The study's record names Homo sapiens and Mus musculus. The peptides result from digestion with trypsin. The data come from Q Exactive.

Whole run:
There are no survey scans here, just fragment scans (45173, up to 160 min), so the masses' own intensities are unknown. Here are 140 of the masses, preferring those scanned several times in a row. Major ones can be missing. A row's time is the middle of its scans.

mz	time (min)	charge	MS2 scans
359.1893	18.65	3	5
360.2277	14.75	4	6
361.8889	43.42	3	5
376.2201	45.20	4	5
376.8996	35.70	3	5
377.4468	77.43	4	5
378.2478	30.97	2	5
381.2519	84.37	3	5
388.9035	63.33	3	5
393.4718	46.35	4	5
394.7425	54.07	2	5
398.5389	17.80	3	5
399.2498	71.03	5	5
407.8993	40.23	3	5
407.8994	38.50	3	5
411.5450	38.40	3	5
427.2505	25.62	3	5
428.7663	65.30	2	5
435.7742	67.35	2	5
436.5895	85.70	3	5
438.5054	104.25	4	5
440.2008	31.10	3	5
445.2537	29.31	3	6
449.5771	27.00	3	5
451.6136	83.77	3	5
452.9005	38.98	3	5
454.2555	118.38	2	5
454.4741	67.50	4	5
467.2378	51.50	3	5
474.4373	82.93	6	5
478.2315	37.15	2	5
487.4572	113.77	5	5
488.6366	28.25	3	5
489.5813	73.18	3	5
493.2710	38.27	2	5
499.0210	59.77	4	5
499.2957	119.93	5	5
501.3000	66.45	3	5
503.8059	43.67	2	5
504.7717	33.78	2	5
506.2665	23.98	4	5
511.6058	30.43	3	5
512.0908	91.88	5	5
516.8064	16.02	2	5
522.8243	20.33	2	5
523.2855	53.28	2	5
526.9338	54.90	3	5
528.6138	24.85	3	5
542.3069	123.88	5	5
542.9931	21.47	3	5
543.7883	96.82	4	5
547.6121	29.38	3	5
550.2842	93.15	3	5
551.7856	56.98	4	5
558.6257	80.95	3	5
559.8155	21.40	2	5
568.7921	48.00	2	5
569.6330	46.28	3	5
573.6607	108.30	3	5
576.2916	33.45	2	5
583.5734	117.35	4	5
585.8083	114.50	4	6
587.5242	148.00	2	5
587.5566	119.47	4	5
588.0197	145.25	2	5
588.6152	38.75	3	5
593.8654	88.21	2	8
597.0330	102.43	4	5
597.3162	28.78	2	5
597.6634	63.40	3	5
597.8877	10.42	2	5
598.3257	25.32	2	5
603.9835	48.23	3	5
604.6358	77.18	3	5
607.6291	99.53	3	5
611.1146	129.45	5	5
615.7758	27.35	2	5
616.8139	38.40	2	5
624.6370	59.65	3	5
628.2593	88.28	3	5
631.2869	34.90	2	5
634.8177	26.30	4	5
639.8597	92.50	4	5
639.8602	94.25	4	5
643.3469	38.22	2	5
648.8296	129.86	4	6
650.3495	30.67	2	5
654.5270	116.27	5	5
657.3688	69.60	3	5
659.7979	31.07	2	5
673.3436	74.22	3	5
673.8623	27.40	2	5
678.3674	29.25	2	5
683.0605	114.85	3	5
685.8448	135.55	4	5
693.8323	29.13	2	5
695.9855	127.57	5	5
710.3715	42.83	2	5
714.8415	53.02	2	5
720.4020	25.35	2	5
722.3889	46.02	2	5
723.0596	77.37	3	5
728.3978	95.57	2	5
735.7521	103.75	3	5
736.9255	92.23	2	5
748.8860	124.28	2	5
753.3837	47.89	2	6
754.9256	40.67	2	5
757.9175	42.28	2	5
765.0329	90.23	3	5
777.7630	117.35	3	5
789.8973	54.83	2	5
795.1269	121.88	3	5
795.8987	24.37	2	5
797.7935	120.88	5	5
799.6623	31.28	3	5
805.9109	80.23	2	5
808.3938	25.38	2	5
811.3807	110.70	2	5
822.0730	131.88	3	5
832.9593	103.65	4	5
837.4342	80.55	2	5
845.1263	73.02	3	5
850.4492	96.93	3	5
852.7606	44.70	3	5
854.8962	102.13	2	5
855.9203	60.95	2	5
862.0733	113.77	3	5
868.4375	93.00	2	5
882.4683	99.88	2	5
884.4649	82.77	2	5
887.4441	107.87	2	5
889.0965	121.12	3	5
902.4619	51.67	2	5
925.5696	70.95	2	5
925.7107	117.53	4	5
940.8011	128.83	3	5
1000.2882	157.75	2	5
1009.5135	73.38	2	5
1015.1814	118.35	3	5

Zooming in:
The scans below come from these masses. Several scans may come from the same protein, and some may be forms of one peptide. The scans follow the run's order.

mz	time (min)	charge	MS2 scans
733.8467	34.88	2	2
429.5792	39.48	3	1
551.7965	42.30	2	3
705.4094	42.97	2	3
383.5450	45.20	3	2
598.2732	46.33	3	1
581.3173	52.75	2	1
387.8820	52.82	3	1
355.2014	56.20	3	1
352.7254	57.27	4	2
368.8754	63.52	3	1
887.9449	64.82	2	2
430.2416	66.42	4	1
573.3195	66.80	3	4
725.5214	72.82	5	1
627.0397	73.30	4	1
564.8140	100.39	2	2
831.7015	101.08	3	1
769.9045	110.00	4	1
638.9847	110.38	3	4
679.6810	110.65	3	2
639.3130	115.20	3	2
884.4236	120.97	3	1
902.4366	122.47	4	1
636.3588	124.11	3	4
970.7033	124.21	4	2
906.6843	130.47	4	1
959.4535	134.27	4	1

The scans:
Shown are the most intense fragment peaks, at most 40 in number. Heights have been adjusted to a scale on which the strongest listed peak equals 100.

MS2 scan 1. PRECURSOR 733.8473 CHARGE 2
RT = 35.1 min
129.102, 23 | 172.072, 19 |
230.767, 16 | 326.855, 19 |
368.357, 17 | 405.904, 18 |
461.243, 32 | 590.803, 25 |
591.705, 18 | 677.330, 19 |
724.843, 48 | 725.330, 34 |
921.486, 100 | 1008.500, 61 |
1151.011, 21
Assigned peaks: 921.486 y8; 1008.500 y9; 724.843 precursor-H2O++; 725.330 precursor-NH3++; 461.243 y8++; 590.803 y11++; 172.072 b2
Candidate peptides:
1. NGDTASPKEYTAGR (prob. 0.90)
From: Protein disulfide-isomerase (P4HB, P07237)

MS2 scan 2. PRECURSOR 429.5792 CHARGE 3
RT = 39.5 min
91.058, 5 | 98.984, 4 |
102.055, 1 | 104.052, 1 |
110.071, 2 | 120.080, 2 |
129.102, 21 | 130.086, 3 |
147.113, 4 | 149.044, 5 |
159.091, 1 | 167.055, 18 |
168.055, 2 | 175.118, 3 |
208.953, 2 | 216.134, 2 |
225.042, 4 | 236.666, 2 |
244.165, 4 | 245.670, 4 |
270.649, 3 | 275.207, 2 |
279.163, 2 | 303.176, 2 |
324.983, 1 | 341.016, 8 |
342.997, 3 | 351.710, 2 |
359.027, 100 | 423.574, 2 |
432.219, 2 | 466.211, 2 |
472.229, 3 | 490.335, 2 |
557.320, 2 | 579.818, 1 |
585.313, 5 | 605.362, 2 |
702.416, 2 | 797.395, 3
Assigned peaks: 129.102 y1-H2O; 585.313 b4; 245.670 y4++; 147.113 y1; 472.229 b3; 797.395 b6; 130.086 y1-NH3; 236.666 y4-H2O++; 605.362 y5; 351.710 y6++; 490.335 y4; 702.416 y6; 557.320 a4; 423.574 precursor-H2O+++; 275.207 y2; 102.055 E immonium; 159.091 W immonium
Candidate peptides:
1. WRELPDSKKK (prob. 0.99)
From: Transcription factor A, mitochondrial (TFAM, Q00059)

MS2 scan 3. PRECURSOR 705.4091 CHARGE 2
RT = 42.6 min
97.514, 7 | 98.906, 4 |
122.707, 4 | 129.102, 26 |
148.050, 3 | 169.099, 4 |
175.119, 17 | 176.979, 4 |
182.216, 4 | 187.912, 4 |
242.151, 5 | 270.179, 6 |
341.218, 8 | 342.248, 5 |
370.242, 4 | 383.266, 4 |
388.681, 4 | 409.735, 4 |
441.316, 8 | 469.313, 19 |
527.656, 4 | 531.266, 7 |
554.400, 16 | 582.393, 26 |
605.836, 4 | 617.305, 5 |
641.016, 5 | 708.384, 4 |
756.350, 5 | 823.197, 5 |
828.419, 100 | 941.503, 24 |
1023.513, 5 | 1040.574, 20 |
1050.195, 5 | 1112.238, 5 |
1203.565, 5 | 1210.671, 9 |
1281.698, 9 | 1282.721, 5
Assigned peaks: 828.419 y7; 582.393 b6; 941.503 y8; 1040.574 y9; 469.313 b5; 175.119 y1; 554.400 a6; 1210.671 y11; 1281.698 y12; 341.218 internal AGLV; 441.316 a5; 270.179 internal GLV; 342.248 a4; 242.151 internal AGL; 370.242 b4; 605.836 y11++; 383.266 internal GLVI
Candidate peptides:
1. KAGLVIPPEKSDR (prob. 0.99)
From: Large ribosomal subunit protein mL45 (MRPL45, Q9BRJ2)

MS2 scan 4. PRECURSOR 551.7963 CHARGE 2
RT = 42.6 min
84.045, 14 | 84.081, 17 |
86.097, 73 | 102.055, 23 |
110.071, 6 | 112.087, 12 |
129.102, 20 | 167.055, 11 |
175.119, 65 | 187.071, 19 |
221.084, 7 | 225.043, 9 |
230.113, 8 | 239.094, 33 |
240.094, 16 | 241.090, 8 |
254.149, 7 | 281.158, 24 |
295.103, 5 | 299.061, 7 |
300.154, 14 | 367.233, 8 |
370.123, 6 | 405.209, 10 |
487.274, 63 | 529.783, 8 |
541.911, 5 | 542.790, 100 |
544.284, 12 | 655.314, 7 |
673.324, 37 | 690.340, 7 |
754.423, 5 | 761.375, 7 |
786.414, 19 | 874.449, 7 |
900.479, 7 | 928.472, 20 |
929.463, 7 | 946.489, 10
Assigned peaks: 542.790 precursor-H2O++; 86.097 L/I immonium; 175.119 y1; 487.274 y8++; 673.324 y5-NH3; 281.158 y4++; 102.055 a1; 928.472 b8; 786.414 y6-NH3; 187.071 b2; 84.045 E-H2O immonium; 300.154 b3; 544.284 y4-NH3; 112.087 R-NH3 immonium; 405.209 y3; 900.479 a8
Candidate peptides:
1. EGLIERTER (prob. 0.99)
From: Large ribosomal subunit protein mL45 (MRPL45, Q9BRJ2)

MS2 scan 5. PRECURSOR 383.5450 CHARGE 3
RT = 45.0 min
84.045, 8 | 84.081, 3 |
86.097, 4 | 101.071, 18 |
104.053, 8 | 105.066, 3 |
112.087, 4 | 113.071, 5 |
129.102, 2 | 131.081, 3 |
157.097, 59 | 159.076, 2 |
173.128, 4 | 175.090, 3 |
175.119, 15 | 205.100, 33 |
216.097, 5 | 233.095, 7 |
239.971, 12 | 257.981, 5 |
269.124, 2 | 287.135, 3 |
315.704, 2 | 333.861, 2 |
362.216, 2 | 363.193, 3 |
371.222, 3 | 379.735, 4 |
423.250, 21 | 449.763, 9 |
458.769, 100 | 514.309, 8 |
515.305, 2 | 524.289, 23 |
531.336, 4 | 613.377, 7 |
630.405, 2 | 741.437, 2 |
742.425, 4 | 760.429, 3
Assigned peaks: 458.769 y8++; 205.100 a2; 524.289 y9++; 423.250 y7++; 101.071 Q immonium; 175.119 y1; 449.763 y8-H2O++; 104.053 M immonium; 514.309 y4-NH3; 84.045 Q-NH3 immonium; 233.095 b2; 613.377 y5-NH3; 216.097 internal SQ; 86.097 L/I immonium; 379.735 y6++; 531.336 y4; 112.087 R-NH3 immonium; 371.222 y6-NH3++; 131.081 internal AS-CO; 287.135 internal ASQ; 630.405 y5; 269.124 internal ASQ-H2O; 315.704 y5++; 159.076 internal AS; 741.437 y6-NH3
Candidate peptides:
1. TMASQVSIRR (prob. 0.99)
From: Large ribosomal subunit protein mL45 (MRPL45, Q9BRJ2)

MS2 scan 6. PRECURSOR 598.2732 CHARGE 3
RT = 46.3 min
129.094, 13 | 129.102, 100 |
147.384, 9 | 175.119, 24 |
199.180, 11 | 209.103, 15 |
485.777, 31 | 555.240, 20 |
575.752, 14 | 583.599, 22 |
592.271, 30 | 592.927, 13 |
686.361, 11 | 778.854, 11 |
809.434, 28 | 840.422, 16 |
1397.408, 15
Assigned peaks: no ion series assigned
Candidate peptides: no confident match

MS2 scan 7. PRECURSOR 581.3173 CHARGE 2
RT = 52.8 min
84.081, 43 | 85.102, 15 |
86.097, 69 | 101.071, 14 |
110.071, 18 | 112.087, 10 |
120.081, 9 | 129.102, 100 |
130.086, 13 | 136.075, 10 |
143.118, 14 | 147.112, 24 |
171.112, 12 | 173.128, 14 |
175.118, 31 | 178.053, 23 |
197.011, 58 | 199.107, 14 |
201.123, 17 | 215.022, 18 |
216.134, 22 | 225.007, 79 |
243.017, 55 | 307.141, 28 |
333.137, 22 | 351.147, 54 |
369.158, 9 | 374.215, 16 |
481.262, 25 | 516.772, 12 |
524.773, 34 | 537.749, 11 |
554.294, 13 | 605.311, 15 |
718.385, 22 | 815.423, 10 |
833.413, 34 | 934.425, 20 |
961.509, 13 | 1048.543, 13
Assigned peaks: 129.102 y1-H2O; 86.097 L/I immonium; 84.081 K-NH3 immonium; 833.413 y7; 524.773 y9++; 307.141 y2; 481.262 y8++; 147.112 y1; 718.385 y6; 201.123 b2; 605.311 y5; 173.128 a2; 130.086 y1-NH3; 961.509 y8; 1048.543 y9
Candidate peptides:
1. ISKDLANIC[Carbamidomethyl]K (prob. 0.99)
From: Complex I assembly factor TIMMDC1, mitochondrial (TIMMDC1, Q9NPL8)

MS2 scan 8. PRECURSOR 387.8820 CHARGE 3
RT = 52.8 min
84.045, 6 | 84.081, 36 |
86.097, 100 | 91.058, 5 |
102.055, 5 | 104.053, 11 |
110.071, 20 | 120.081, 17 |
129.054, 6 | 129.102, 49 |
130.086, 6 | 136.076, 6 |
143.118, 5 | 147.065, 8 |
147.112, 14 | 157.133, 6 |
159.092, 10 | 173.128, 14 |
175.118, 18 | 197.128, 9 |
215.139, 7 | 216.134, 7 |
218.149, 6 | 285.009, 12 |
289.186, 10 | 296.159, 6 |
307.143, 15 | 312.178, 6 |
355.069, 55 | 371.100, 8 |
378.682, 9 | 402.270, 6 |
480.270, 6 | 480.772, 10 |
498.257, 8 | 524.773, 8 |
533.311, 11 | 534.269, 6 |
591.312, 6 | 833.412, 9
Same neutral mass as scan 7, in a different charge state and at about the same time. Recurring here: that scan's y1, y2, y7 and y9++.
Assigned peaks: 86.097 L/I immonium; 129.102 y1-H2O; 84.081 K-NH3 immonium; 307.143 y2; 147.112 y1; 173.128 a2; 833.412 y7; 524.773 y9++; 130.086 y1-NH3; 534.269 y4
Candidate peptides:
1. ISKDLANIC[Carbamidomethyl]K (prob. 0.99)
From: Complex I assembly factor TIMMDC1, mitochondrial (TIMMDC1, Q9NPL8)

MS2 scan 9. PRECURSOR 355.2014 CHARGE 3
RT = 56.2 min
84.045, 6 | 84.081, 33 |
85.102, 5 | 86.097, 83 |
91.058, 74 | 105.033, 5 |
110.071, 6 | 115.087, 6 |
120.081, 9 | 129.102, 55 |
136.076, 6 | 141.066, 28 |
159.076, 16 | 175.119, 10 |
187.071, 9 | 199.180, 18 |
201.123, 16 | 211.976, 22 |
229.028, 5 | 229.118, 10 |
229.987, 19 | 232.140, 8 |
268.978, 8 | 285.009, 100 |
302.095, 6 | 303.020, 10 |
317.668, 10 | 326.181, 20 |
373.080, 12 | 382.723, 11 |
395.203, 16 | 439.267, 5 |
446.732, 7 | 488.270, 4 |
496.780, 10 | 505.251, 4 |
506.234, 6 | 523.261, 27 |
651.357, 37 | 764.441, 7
Assigned peaks: 86.097 L/I immonium; 651.357 y5; 84.081 K-NH3 immonium; 523.261 y4; 326.181 y5++; 159.076 a2; 395.203 y3; 382.723 y6++; 175.119 y1; 317.668 y5-NH3++; 496.780 y8++; 187.071 b2; 232.140 y2; 764.441 y6; 506.234 y4-NH3; 136.076 Y immonium; 84.045 Q-NH3 immonium; 439.267 y7++; 505.251 y4-H2O; 488.270 y8-NH3++
Candidate peptides:
1. ADLIKQYGR (prob. 0.99)
From: Inactive hydroxysteroid dehydrogenase-like protein 1 (HSDL1, Q3SXM5)

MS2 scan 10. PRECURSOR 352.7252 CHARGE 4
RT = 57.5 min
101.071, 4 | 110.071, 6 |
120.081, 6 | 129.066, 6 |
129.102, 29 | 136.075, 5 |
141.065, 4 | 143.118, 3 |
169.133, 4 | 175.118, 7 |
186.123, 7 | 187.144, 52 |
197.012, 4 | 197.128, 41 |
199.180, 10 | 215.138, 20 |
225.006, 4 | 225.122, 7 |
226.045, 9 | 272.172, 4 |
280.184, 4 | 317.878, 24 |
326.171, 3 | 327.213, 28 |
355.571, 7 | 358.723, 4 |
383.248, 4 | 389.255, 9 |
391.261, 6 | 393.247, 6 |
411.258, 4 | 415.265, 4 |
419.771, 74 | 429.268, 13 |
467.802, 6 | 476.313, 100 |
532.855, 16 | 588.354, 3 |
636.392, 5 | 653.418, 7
Assigned peaks: 476.313 y8++; 419.771 y7++; 327.213 y5++; 317.878 y8+++; 215.138 a2; 532.855 y9++; 389.255 y10+++; 186.123 internal GK; 355.571 y9+++; 653.418 y5; 175.118 y1; 225.122 b2-H2O; 467.802 y8-NH3++; 391.261 y6++; 636.392 y5-NH3; 280.184 y7+++; 411.258 y7-NH3++; 272.172 y2; 326.171 b3-H2O
Candidate peptides:
1. ELTLLGKPKRPR (prob. 0.99)
From: Transcription factor A, mitochondrial (TFAM, Q00059)

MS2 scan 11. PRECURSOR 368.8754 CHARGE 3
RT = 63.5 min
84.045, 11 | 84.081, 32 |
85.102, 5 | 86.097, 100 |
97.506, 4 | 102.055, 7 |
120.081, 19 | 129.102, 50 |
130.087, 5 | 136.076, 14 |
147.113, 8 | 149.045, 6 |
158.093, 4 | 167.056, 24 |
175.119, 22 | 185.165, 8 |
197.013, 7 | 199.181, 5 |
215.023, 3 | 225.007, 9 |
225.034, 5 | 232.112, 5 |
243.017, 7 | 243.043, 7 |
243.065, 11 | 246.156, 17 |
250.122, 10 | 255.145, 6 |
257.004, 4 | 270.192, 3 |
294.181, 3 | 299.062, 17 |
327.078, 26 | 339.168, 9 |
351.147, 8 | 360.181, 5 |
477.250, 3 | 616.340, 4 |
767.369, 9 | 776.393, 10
Relative to scan 7, this peptide measures about 57.02 Da lighter. The peaks in common include scan 7's y1. Shifted by that mass: that scan's y2 to 250.122, y7 to 776.393.
Assigned peaks: 86.097 L/I immonium; 129.102 y1-H2O; 84.081 K-NH3 immonium; 776.393 y7; 250.122 y2; 147.113 y1; 232.112 y2-H2O; 130.087 y1-NH3; 477.250 y4
Candidate peptides:
1. ISKDLANICK (prob. 0.80)
From: Complex I assembly factor TIMMDC1, mitochondrial (TIMMDC1, Q9NPL8), if the peptide is right

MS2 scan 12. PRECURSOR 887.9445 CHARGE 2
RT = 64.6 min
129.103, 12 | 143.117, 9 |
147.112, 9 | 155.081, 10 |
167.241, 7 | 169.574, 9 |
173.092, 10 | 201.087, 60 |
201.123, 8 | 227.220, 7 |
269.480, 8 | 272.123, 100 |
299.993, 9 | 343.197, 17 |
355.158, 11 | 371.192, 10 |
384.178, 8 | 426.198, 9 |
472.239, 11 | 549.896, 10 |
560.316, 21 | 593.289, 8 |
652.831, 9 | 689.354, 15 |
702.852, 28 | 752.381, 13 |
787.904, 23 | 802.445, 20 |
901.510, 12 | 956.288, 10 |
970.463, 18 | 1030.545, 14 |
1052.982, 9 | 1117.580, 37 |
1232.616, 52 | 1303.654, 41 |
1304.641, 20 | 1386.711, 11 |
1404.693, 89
Assigned peaks: 272.123 b3; 1404.693 y12; 201.087 b2; 1232.616 y10; 1303.654 y11; 1117.580 y9; 702.852 y12++; 787.904 y14++; 560.316 y4; 802.445 y6; 343.197 a4; 689.354 y5; 1030.545 y8; 752.381 y13++; 129.103 y1-H2O; 901.510 y7; 472.239 b5; 173.092 a2; 371.192 b4; 147.112 y1; 201.123 internal VT
Candidate peptides:
1. AEAVTADSEVLEERQK (prob. 0.99)
From: Complex I assembly factor TIMMDC1, mitochondrial (TIMMDC1, Q9NPL8)

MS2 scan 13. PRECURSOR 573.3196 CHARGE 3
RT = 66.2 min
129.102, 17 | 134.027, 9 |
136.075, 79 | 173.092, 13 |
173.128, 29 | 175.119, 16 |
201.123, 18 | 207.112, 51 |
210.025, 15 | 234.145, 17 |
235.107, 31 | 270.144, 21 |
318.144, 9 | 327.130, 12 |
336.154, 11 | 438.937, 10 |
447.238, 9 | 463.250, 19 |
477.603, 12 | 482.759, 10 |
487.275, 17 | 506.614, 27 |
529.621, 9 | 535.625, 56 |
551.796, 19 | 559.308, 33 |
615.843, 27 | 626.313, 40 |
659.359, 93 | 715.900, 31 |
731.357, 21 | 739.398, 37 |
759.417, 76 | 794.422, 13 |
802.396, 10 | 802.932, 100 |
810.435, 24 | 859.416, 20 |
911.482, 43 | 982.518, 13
Assigned peaks: 802.932 y14++; 659.359 y11++; 759.417 y13++; 535.625 y14+++; 715.900 y12++; 173.128 a2; 506.614 y13+++; 615.843 y10++; 270.144 b3-H2O; 551.796 y9++; 201.123 b2; 487.275 y8++; 175.119 y1; 794.422 y14-NH3++; 477.603 y12+++
Candidate peptides:
1. ISSLSKEGLIERTER (prob. 0.99)
From: Large ribosomal subunit protein mL45 (MRPL45, Q9BRJ2)
Likely interfering peptide: YATALYSAASK, 2+, precursor 573.30. Ions: 234.145 y2; 235.107 b2; 336.154 b3; 463.250 y5; 626.313 y6; 739.398 y7; 810.435 y8; 911.482 y9; 982.518 y10

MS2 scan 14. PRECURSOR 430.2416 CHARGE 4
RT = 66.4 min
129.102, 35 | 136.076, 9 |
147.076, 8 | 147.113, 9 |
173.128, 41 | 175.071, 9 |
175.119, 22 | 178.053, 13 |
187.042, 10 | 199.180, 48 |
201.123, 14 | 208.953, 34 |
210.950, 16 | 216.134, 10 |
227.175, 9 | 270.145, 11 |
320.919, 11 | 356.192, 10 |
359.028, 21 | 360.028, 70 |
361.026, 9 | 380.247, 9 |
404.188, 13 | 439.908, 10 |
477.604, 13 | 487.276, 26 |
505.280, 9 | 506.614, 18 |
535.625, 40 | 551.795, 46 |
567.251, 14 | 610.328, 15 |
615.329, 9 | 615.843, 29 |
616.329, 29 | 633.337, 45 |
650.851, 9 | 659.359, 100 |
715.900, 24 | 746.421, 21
The same neutral mass as scan 13, in a different charge state and at about the same time. Recurring here: that scan's y8++, y9++, y10++, y11++, y12++, y12+++, y13+++ and y14+++.
Assigned peaks: 659.359 y11++; 199.180 internal LI-CO; 551.795 y9++; 173.128 a2; 535.625 y14+++; 615.843 y10++; 487.276 y8++; 715.900 y12++; 175.119 y1; 506.614 y13+++; 201.123 b2; 477.604 y12+++; 270.145 b3-H2O; 216.134 internal SK; 439.908 y11+++; 650.851 y11-NH3++; 175.071 internal SS; 227.175 internal LI; 147.076 internal SS-CO
Candidate peptides:
1. ISSLSKEGLIERTER (prob. 0.99)
From: Large ribosomal subunit protein mL45 (MRPL45, Q9BRJ2)

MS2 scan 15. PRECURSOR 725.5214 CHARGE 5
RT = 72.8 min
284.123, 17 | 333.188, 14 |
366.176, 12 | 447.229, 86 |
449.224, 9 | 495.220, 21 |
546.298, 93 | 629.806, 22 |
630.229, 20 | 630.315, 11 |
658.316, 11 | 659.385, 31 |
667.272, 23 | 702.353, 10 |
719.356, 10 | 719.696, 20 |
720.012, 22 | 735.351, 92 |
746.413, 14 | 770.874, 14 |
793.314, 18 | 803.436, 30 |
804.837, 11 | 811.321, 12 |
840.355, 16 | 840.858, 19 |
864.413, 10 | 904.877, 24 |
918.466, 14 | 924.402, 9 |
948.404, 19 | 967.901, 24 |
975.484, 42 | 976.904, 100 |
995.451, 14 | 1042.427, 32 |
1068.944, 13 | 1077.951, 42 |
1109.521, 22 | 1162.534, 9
Assigned peaks: 976.904 b19++; 546.298 y5; 735.351 y16++; 447.229 y4; 975.484 y10; 1077.951 b21++; 1042.427 b20++; 659.385 y6; 803.436 y8; 967.901 b19-H2O++; 904.877 b17++; 629.806 y13++; 495.220 internal PGGPGE; 630.229 b6; 840.858 b16++ isotope; 948.404 b18++; 284.123 internal PGE; 840.355 b16++; 746.413 y7; 333.188 y3; 918.466 y9; 770.874 y17++; 1068.944 b21-H2O++; 366.176 internal PGGPG; 804.837 b15++; 658.316 y14++
Candidate peptides:
1. SSSC[Carbamidomethyl]AHPDHTKEAAEAESGMAPGGPGEGDGSLVNASR (prob. 0.99)
From: Isoform 2 of ATP-dependent RNA helicase DHX30 (DHX30, Q7L2E3-2)

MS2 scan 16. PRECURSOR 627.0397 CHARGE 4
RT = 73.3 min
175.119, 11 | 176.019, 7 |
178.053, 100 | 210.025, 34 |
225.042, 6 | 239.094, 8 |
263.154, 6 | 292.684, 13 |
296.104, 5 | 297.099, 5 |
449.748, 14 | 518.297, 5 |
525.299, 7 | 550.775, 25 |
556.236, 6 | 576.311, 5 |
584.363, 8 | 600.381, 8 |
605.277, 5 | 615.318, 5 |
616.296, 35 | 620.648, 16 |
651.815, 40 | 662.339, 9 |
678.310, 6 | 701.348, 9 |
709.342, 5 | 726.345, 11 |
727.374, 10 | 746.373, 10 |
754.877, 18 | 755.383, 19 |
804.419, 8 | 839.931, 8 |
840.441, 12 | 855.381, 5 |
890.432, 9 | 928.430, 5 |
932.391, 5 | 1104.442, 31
Assigned peaks: 651.815 y12++; 616.296 y11++; 1104.442 b10; 550.775 y10++; 449.748 y8++; 292.684 y5++; 175.119 y1; 701.348 y13++; 584.363 y5; 932.391 b8; 605.277 y22++++
Candidate peptides:
1. SSRLEEDDGDVAMSDAQDGPRVR (prob. 0.90)
From: Nuclear RNA export factor 1 (NXF1, Q9UBU9)

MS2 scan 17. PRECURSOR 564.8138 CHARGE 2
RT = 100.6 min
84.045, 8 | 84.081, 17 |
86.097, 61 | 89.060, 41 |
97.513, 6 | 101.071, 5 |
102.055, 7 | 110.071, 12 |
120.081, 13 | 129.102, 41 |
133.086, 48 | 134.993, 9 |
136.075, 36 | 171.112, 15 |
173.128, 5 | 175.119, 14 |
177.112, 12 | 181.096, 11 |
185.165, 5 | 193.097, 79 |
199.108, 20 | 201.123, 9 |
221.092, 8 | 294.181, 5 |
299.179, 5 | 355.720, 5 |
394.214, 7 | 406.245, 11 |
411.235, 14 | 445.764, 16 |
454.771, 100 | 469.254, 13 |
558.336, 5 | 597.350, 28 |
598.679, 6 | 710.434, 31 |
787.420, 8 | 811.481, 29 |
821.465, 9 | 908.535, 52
Assigned peaks: 454.771 y7++; 193.097 a2; 86.097 L/I immonium; 908.535 y7; 136.075 Y immonium; 710.434 y5; 811.481 y6; 597.350 y4; 199.108 internal PT; 84.081 K-NH3 immonium; 445.764 y7-H2O++; 171.112 internal PT-CO; 175.119 y1; 120.081 F immonium; 469.254 y3; 406.245 y6++; 181.096 internal PT-H2O; 221.092 b2; 355.720 y5++; 299.179 y4++
Candidate peptides:
1. GYPTIKFFR (prob. 0.99)
From: Protein disulfide-isomerase (P4HB, P07237)

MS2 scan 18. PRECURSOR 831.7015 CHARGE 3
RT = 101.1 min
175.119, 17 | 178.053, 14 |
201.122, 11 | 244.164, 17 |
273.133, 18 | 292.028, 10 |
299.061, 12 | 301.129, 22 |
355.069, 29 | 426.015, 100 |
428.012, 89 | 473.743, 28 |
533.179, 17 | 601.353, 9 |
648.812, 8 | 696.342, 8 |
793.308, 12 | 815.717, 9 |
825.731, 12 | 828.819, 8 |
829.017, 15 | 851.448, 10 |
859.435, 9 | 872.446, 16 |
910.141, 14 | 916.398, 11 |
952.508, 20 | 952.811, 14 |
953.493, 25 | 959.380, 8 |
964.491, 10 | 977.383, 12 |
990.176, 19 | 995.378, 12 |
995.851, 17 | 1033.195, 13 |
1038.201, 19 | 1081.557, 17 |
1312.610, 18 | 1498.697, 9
Assigned peaks: 301.129 b2; 952.508 y8; 273.133 a2; 1312.610 y11; 533.179 b4; 244.164 y2; 1081.557 y9; 977.383 b8-H2O; 995.378 b8; 793.308 b6; 851.448 y7; 1498.697 y12
Candidate peptides:
1. HYCEPYTTWCQETYSQTKPK (prob. 0.90)
From: MICOS complex subunit MIC26 (APOO, Q9BUR5)

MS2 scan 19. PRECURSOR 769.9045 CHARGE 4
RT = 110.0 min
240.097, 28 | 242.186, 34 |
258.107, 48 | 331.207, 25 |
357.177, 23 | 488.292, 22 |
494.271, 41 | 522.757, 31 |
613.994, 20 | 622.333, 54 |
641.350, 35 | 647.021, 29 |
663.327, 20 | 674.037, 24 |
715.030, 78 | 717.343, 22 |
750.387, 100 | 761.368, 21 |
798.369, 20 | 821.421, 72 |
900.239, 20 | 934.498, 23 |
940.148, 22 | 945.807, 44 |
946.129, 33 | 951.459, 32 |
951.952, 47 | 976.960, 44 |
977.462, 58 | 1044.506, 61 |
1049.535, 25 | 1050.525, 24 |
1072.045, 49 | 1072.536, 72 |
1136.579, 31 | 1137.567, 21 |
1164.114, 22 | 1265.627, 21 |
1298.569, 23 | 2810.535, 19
Assigned peaks: 750.387 y6; 715.030 b20+++; 821.421 y7; 622.333 y5; 1072.045 b20++; 258.107 internal AEG; 945.807 y26+++; 494.271 y4; 242.186 b2; 1136.579 y10; 240.097 internal AEG-H2O; 331.207 y3; 1049.535 y9; 934.498 y8; 1164.114 b22++; 1265.627 y11
Candidate peptides:
1. LKAEGSEIRLAKVDATEESDLAQQYGVR (prob. 0.90)
From: Protein disulfide-isomerase (P4HB, P07237)

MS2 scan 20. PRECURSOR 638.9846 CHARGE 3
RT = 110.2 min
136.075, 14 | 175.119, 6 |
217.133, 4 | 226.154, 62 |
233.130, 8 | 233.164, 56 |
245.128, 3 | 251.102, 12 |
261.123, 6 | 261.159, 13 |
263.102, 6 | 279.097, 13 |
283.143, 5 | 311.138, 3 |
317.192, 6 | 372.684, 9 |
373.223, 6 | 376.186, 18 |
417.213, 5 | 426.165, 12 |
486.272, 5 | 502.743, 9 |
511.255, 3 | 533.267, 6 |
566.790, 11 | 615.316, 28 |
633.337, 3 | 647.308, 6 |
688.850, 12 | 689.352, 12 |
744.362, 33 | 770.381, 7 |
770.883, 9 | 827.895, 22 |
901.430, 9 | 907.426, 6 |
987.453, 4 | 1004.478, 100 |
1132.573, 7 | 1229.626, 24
Assigned peaks: 1004.478 y9; 226.154 internal PK; 233.164 a2; 744.362 y7; 615.316 y11++; 1229.626 y11; 827.895 y14++; 376.186 b3; 136.075 Y immonium; 279.097 internal DY; 261.159 b2; 689.352 y12++ isotope; 251.102 internal DY-CO; 688.850 y12++; 426.165 internal FDY; 566.790 y10++; 372.684 y7++; 502.743 y9++; 770.883 y13++ isotope; 901.430 y15++; 233.130 internal PY-CO; 1132.573 y10; 770.381 y13++; 261.123 internal PY; 263.102 internal FD; 373.223 internal FPK; 647.308 y6; 533.267 y5; 317.192 y3; 175.119 y1; 907.426 y8; 283.143 internal YF-CO; 486.272 internal PKPY; 987.453 y9-NH3; 217.133 internal FP-CO; 245.128 internal FP; 311.138 internal YF
Candidate peptides:
1. LFDYFPKPYPNSEAAR (prob. 0.99)
From: Cytochrome c1, heme protein, mitochondrial (CYC1, P08574)

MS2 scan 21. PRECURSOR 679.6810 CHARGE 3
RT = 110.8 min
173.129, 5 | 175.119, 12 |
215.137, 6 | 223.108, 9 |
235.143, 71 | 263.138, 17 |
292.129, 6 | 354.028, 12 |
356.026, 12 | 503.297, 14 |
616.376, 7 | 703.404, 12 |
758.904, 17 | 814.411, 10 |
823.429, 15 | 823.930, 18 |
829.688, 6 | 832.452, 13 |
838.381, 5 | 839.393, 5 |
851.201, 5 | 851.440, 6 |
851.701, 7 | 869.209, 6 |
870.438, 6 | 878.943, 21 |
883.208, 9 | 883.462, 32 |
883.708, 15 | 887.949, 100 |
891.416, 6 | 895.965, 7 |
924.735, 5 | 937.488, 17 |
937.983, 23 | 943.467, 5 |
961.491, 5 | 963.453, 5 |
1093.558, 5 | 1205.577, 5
Assigned peaks: 887.949 y15++; 235.143 a2; 937.983 y16++ isotope; 878.943 y15-H2O++; 823.930 y14++ isotope; 758.904 y13++; 937.488 y16++; 263.138 b2; 823.429 y14++; 503.297 y4; 832.452 y7; 175.119 y1; 703.404 y6; 616.376 y5; 963.453 b8; 961.491 y8; 1205.577 b10
Candidate peptides:
1. YVEEARSQLEESISQLR (prob. 0.99)
From: MICOS complex subunit MIC26 (APOO, Q9BUR5)

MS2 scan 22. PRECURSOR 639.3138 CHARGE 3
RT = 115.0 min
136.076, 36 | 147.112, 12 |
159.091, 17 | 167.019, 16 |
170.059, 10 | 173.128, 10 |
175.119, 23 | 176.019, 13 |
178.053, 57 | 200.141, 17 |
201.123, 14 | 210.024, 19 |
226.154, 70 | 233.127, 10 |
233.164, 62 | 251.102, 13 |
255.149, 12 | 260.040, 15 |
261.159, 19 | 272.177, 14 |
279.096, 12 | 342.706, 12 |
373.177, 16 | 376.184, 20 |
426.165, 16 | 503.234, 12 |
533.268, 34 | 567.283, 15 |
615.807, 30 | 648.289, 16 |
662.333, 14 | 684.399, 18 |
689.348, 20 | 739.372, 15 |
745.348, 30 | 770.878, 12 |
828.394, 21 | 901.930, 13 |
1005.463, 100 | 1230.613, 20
Relative to scan 20, the neutral mass is about 0.99 Da heavier. Recurring here: that scan's b2, b3, y1 and y5. Moved by the same mass, divided by the ion's charge: scan 20's y6 to 648.289, y7 to 745.348, y7++ to 373.177, y9 to 1005.463, y9++ to 503.234.
Assigned peaks: 1005.463 y9; 226.154 internal PK; 233.164 a2; 136.076 Y immonium; 533.268 y5; 745.348 y7; 615.807 y11++; 175.119 y1; 828.394 y14++; 689.348 y12++; 1230.613 y11; 376.184 b3; 261.159 b2; 426.165 internal FDY; 648.289 y6; 373.177 y7++; 567.283 y10++; 901.930 y15++; 251.102 internal DY-CO; 770.878 y13++; 279.096 internal DY; 503.234 y9++
Candidate peptides:
1. LFDYFPKPYPN[Deamidated]SEAAR (prob. 0.99)
From: Cytochrome c1, heme protein, mitochondrial (CYC1, P08574)

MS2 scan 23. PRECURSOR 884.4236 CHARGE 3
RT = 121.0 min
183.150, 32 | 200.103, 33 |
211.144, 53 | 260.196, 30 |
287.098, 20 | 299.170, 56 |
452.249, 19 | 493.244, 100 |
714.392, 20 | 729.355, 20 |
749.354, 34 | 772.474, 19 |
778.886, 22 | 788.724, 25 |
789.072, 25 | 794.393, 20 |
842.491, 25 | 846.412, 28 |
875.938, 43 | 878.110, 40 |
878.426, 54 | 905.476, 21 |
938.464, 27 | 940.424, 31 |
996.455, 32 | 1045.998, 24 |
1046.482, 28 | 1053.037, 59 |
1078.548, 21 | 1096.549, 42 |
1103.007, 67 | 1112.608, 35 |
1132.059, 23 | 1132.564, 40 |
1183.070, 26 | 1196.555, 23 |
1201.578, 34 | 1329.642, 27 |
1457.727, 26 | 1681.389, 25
Assigned peaks: 493.244 y8-NH3++; 1103.007 b21++; 1053.037 y18++; 878.426 precursor-NH3+++; 875.938 y15++; 1096.549 y19++; 1132.564 y20++ isotope; 878.110 precursor-H2O+++; 996.455 b19++; 260.196 y2; 1045.998 b20++; 1132.059 y20++; 287.098 b3; 772.474 y6
Candidate peptides:
1. NGDTASPKEYTAGREADDIVNWLK as its M+1 isotope (prob. 0.20)
2. N[Deamidated]GDTASPKEYTAGREADDIVNWLK (prob. 0.15)
From: Protein disulfide-isomerase (P4HB, P07237), if the peptide is right

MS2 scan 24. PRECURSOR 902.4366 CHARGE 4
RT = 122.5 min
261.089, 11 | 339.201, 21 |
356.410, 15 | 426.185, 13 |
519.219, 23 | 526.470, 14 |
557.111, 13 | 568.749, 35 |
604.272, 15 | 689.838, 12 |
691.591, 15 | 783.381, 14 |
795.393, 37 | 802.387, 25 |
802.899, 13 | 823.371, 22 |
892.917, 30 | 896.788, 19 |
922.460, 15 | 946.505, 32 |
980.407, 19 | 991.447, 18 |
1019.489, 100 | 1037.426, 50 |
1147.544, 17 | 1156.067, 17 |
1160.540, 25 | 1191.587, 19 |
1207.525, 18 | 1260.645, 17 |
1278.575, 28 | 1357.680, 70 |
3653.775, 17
Assigned peaks: 1019.489 y10; 1357.680 y13; 1037.426 b9; 568.749 b10++; 1278.575 b12; 519.219 b9++; 339.201 internal PLQ; 980.407 b8; 1207.525 b11; 1260.645 y12; 1147.544 y11; 604.272 b11++; 426.185 b7++
Candidate peptides:
1. HQQEQEAEGVAAPADPEM[Oxidation]VTLPLQPSSTMGQVGR as its M+2 isotope (prob. 0.90)
From: Bcl-2 homologous antagonist/killer (BAK1, Q16611)

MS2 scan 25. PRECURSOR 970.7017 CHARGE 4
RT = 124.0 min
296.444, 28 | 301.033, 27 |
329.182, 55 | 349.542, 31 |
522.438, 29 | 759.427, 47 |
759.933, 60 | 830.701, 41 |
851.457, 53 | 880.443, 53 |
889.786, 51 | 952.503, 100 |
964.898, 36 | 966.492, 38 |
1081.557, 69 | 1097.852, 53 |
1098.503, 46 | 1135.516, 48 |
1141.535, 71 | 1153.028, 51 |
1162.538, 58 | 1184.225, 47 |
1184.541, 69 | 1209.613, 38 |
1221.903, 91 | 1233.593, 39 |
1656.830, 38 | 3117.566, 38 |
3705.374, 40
Assigned peaks: 952.503 y8; 1081.557 y9; 329.182 b3; 851.457 y7; 1097.852 y26+++; 1153.028 b19-H2O++; 1209.613 y10
Candidate peptides:
1. SQLEESISQLRHYC[Carbamidomethyl]EPYTTWC[Carbamidomethyl]QETYSQTKPK as its M+2 isotope (prob. 0.55)
From: MICOS complex subunit MIC26 (APOO, Q9BUR5), if the peptide is right

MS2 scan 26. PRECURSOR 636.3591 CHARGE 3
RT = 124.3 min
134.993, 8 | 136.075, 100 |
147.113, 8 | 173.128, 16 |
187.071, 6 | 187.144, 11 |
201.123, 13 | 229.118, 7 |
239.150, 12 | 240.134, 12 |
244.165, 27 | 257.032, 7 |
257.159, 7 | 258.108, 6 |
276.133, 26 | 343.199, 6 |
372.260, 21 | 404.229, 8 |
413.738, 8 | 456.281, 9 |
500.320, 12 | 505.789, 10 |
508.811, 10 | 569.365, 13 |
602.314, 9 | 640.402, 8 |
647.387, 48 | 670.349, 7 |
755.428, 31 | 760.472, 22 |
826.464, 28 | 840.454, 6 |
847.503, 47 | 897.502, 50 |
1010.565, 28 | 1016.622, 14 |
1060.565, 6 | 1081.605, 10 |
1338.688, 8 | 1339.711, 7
Assigned peaks: 136.075 Y immonium; 897.502 b9; 647.387 y5; 847.503 y7; 755.428 b7; 1010.565 y8; 826.464 b8; 244.165 y2; 276.133 internal FQ; 760.472 y6; 372.260 y3; 173.128 internal SI-CO; 201.123 internal SI; 569.365 b5; 500.320 y4; 1081.605 y9; 505.789 y8++; 456.281 b4; 147.113 y1; 413.738 b8++; 640.402 b6; 404.229 internal FQK; 229.118 internal DI; 257.159 internal QK; 1060.565 b10; 343.199 b3; 187.071 internal AD; 258.108 internal ADA; 840.454 y15++
Candidate peptides:
1. KVDIIADAAYSIFQKPK (prob. 0.99)
From: Hydroxysteroid dehydrogenase-like protein 2 (HSDL2, Q6YN16)

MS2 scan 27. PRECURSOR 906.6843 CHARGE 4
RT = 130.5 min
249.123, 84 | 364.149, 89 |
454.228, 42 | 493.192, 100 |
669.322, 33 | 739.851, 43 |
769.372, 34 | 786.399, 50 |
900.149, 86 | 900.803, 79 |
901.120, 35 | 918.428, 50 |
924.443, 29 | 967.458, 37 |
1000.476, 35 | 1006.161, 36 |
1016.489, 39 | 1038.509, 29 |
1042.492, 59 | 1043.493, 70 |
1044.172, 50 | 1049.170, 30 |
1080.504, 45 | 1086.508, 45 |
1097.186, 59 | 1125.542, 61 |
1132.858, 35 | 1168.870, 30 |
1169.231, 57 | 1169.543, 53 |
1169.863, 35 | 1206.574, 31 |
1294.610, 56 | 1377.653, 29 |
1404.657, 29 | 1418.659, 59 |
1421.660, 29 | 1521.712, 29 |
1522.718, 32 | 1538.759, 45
Assigned peaks: no ion series assigned
Candidate peptides: not identified

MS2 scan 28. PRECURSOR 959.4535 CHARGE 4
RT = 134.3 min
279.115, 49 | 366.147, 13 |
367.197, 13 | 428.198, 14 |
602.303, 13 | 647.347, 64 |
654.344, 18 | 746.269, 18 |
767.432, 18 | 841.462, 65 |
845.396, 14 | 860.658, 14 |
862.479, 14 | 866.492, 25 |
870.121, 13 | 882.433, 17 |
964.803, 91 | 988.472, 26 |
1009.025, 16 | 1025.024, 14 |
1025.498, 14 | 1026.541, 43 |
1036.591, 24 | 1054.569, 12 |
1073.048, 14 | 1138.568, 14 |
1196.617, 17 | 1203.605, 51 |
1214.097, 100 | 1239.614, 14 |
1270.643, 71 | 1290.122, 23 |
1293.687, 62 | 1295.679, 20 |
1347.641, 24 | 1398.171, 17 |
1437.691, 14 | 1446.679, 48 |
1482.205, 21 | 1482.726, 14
Assigned peaks: 964.803 y25+++; 1203.605 y10; 279.115 b2; 1446.679 y25++; 988.472 y26+++; 1347.641 y23++; 1290.122 y22++; 1482.205 y26++; 1398.171 y24++; 1138.568 y19++; 1239.614 y21++; 862.479 y7; 1073.048 y18++; 1437.691 y25-H2O++; 602.303 y10++; 366.147 internal SMF
Candidate peptides:
1. FMVQSMFAPTDTSDMEAVWKEAKPEDLMDSKLR as its M+1 isotope (prob. 0.90)
From: Vesicle-associated membrane protein-associated protein B/C (VAPB, O95292)

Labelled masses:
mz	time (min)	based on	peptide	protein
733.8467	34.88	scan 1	NGDTASPKEYTAGR	P4HB
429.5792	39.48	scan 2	WRELPDSKKK	TFAM
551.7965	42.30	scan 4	EGLIERTER	MRPL45
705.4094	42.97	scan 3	KAGLVIPPEKSDR	MRPL45
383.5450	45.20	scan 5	TMASQVSIRR	MRPL45
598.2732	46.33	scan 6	unknown	-
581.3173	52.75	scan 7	ISKDLANIC[Carbamidomethyl]K	TIMMDC1
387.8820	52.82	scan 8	ISKDLANIC[Carbamidomethyl]K	TIMMDC1
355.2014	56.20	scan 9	ADLIKQYGR	HSDL1
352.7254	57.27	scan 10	ELTLLGKPKRPR	TFAM
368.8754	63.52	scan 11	ISKDLANICK (uncertain)	TIMMDC1, if the peptide is right
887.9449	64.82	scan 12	AEAVTADSEVLEERQK	TIMMDC1
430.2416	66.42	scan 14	ISSLSKEGLIERTER	MRPL45
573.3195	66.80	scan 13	ISSLSKEGLIERTER	MRPL45
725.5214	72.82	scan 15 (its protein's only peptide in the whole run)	SSSC[Carbamidomethyl]AHPDHTKEAAEAESGMAPGGPGEGDGSLVNASR	DHX30 (rests on one peptide)
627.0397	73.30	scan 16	SSRLEEDDGDVAMSDAQDGPRVR	NXF1
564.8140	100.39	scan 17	GYPTIKFFR	P4HB
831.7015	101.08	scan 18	HYCEPYTTWCQETYSQTKPK	APOO
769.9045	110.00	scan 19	LKAEGSEIRLAKVDATEESDLAQQYGVR	P4HB
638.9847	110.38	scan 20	LFDYFPKPYPNSEAAR	CYC1
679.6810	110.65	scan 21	YVEEARSQLEESISQLR	APOO
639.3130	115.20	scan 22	LFDYFPKPYPN[Deamidated]SEAAR	CYC1
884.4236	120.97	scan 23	NGDTASPKEYTAGREADDIVNWLK as its M+1 isotope (only a guess)	P4HB, if the peptide is right
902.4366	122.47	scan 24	HQQEQEAEGVAAPADPEM[Oxidation]VTLPLQPSSTMGQVGR as its M+2 isotope	BAK1
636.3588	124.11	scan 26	KVDIIADAAYSIFQKPK	HSDL2
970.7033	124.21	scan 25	SQLEESISQLRHYC[Carbamidomethyl]EPYTTWC[Carbamidomethyl]QETYSQTKPK as its M+2 isotope (uncertain)	APOO, if the peptide is right
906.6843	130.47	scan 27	unknown	-
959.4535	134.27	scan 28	FMVQSMFAPTDTSDMEAVWKEAKPEDLMDSKLR as its M+1 isotope	VAPB

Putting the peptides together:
- Scans 1, 17 and 19: 3 peptides of Protein disulfide-isomerase (P4HB, P07237). These scans cover residues 70-120 of its 508 residues. Scan 23 may belong here too.
- Scans 2 and 10: 2 peptides of Transcription factor A, mitochondrial (TFAM, Q00059). These scans cover residues 88-97 and 148-159 of its 246 residues.
- Scans 3, 4, 5, 13 and 14: 4 peptides of Large ribosomal subunit protein mL45 (MRPL45, Q9BRJ2). These scans cover residues 62-74, 97-111 and 115-124 of its 306 residues.
- Scans 7, 8 and 12: 2 peptides of Complex I assembly factor TIMMDC1, mitochondrial (TIMMDC1, Q9NPL8). These scans cover residues 25-40 and 70-79 of its 285 residues. Scan 11 may belong here too.
- Scans 18 and 21: 2 peptides of MICOS complex subunit MIC26 (APOO, Q9BUR5). These scans cover residues 52-88 of its 198 residues. Scan 25 may belong here too.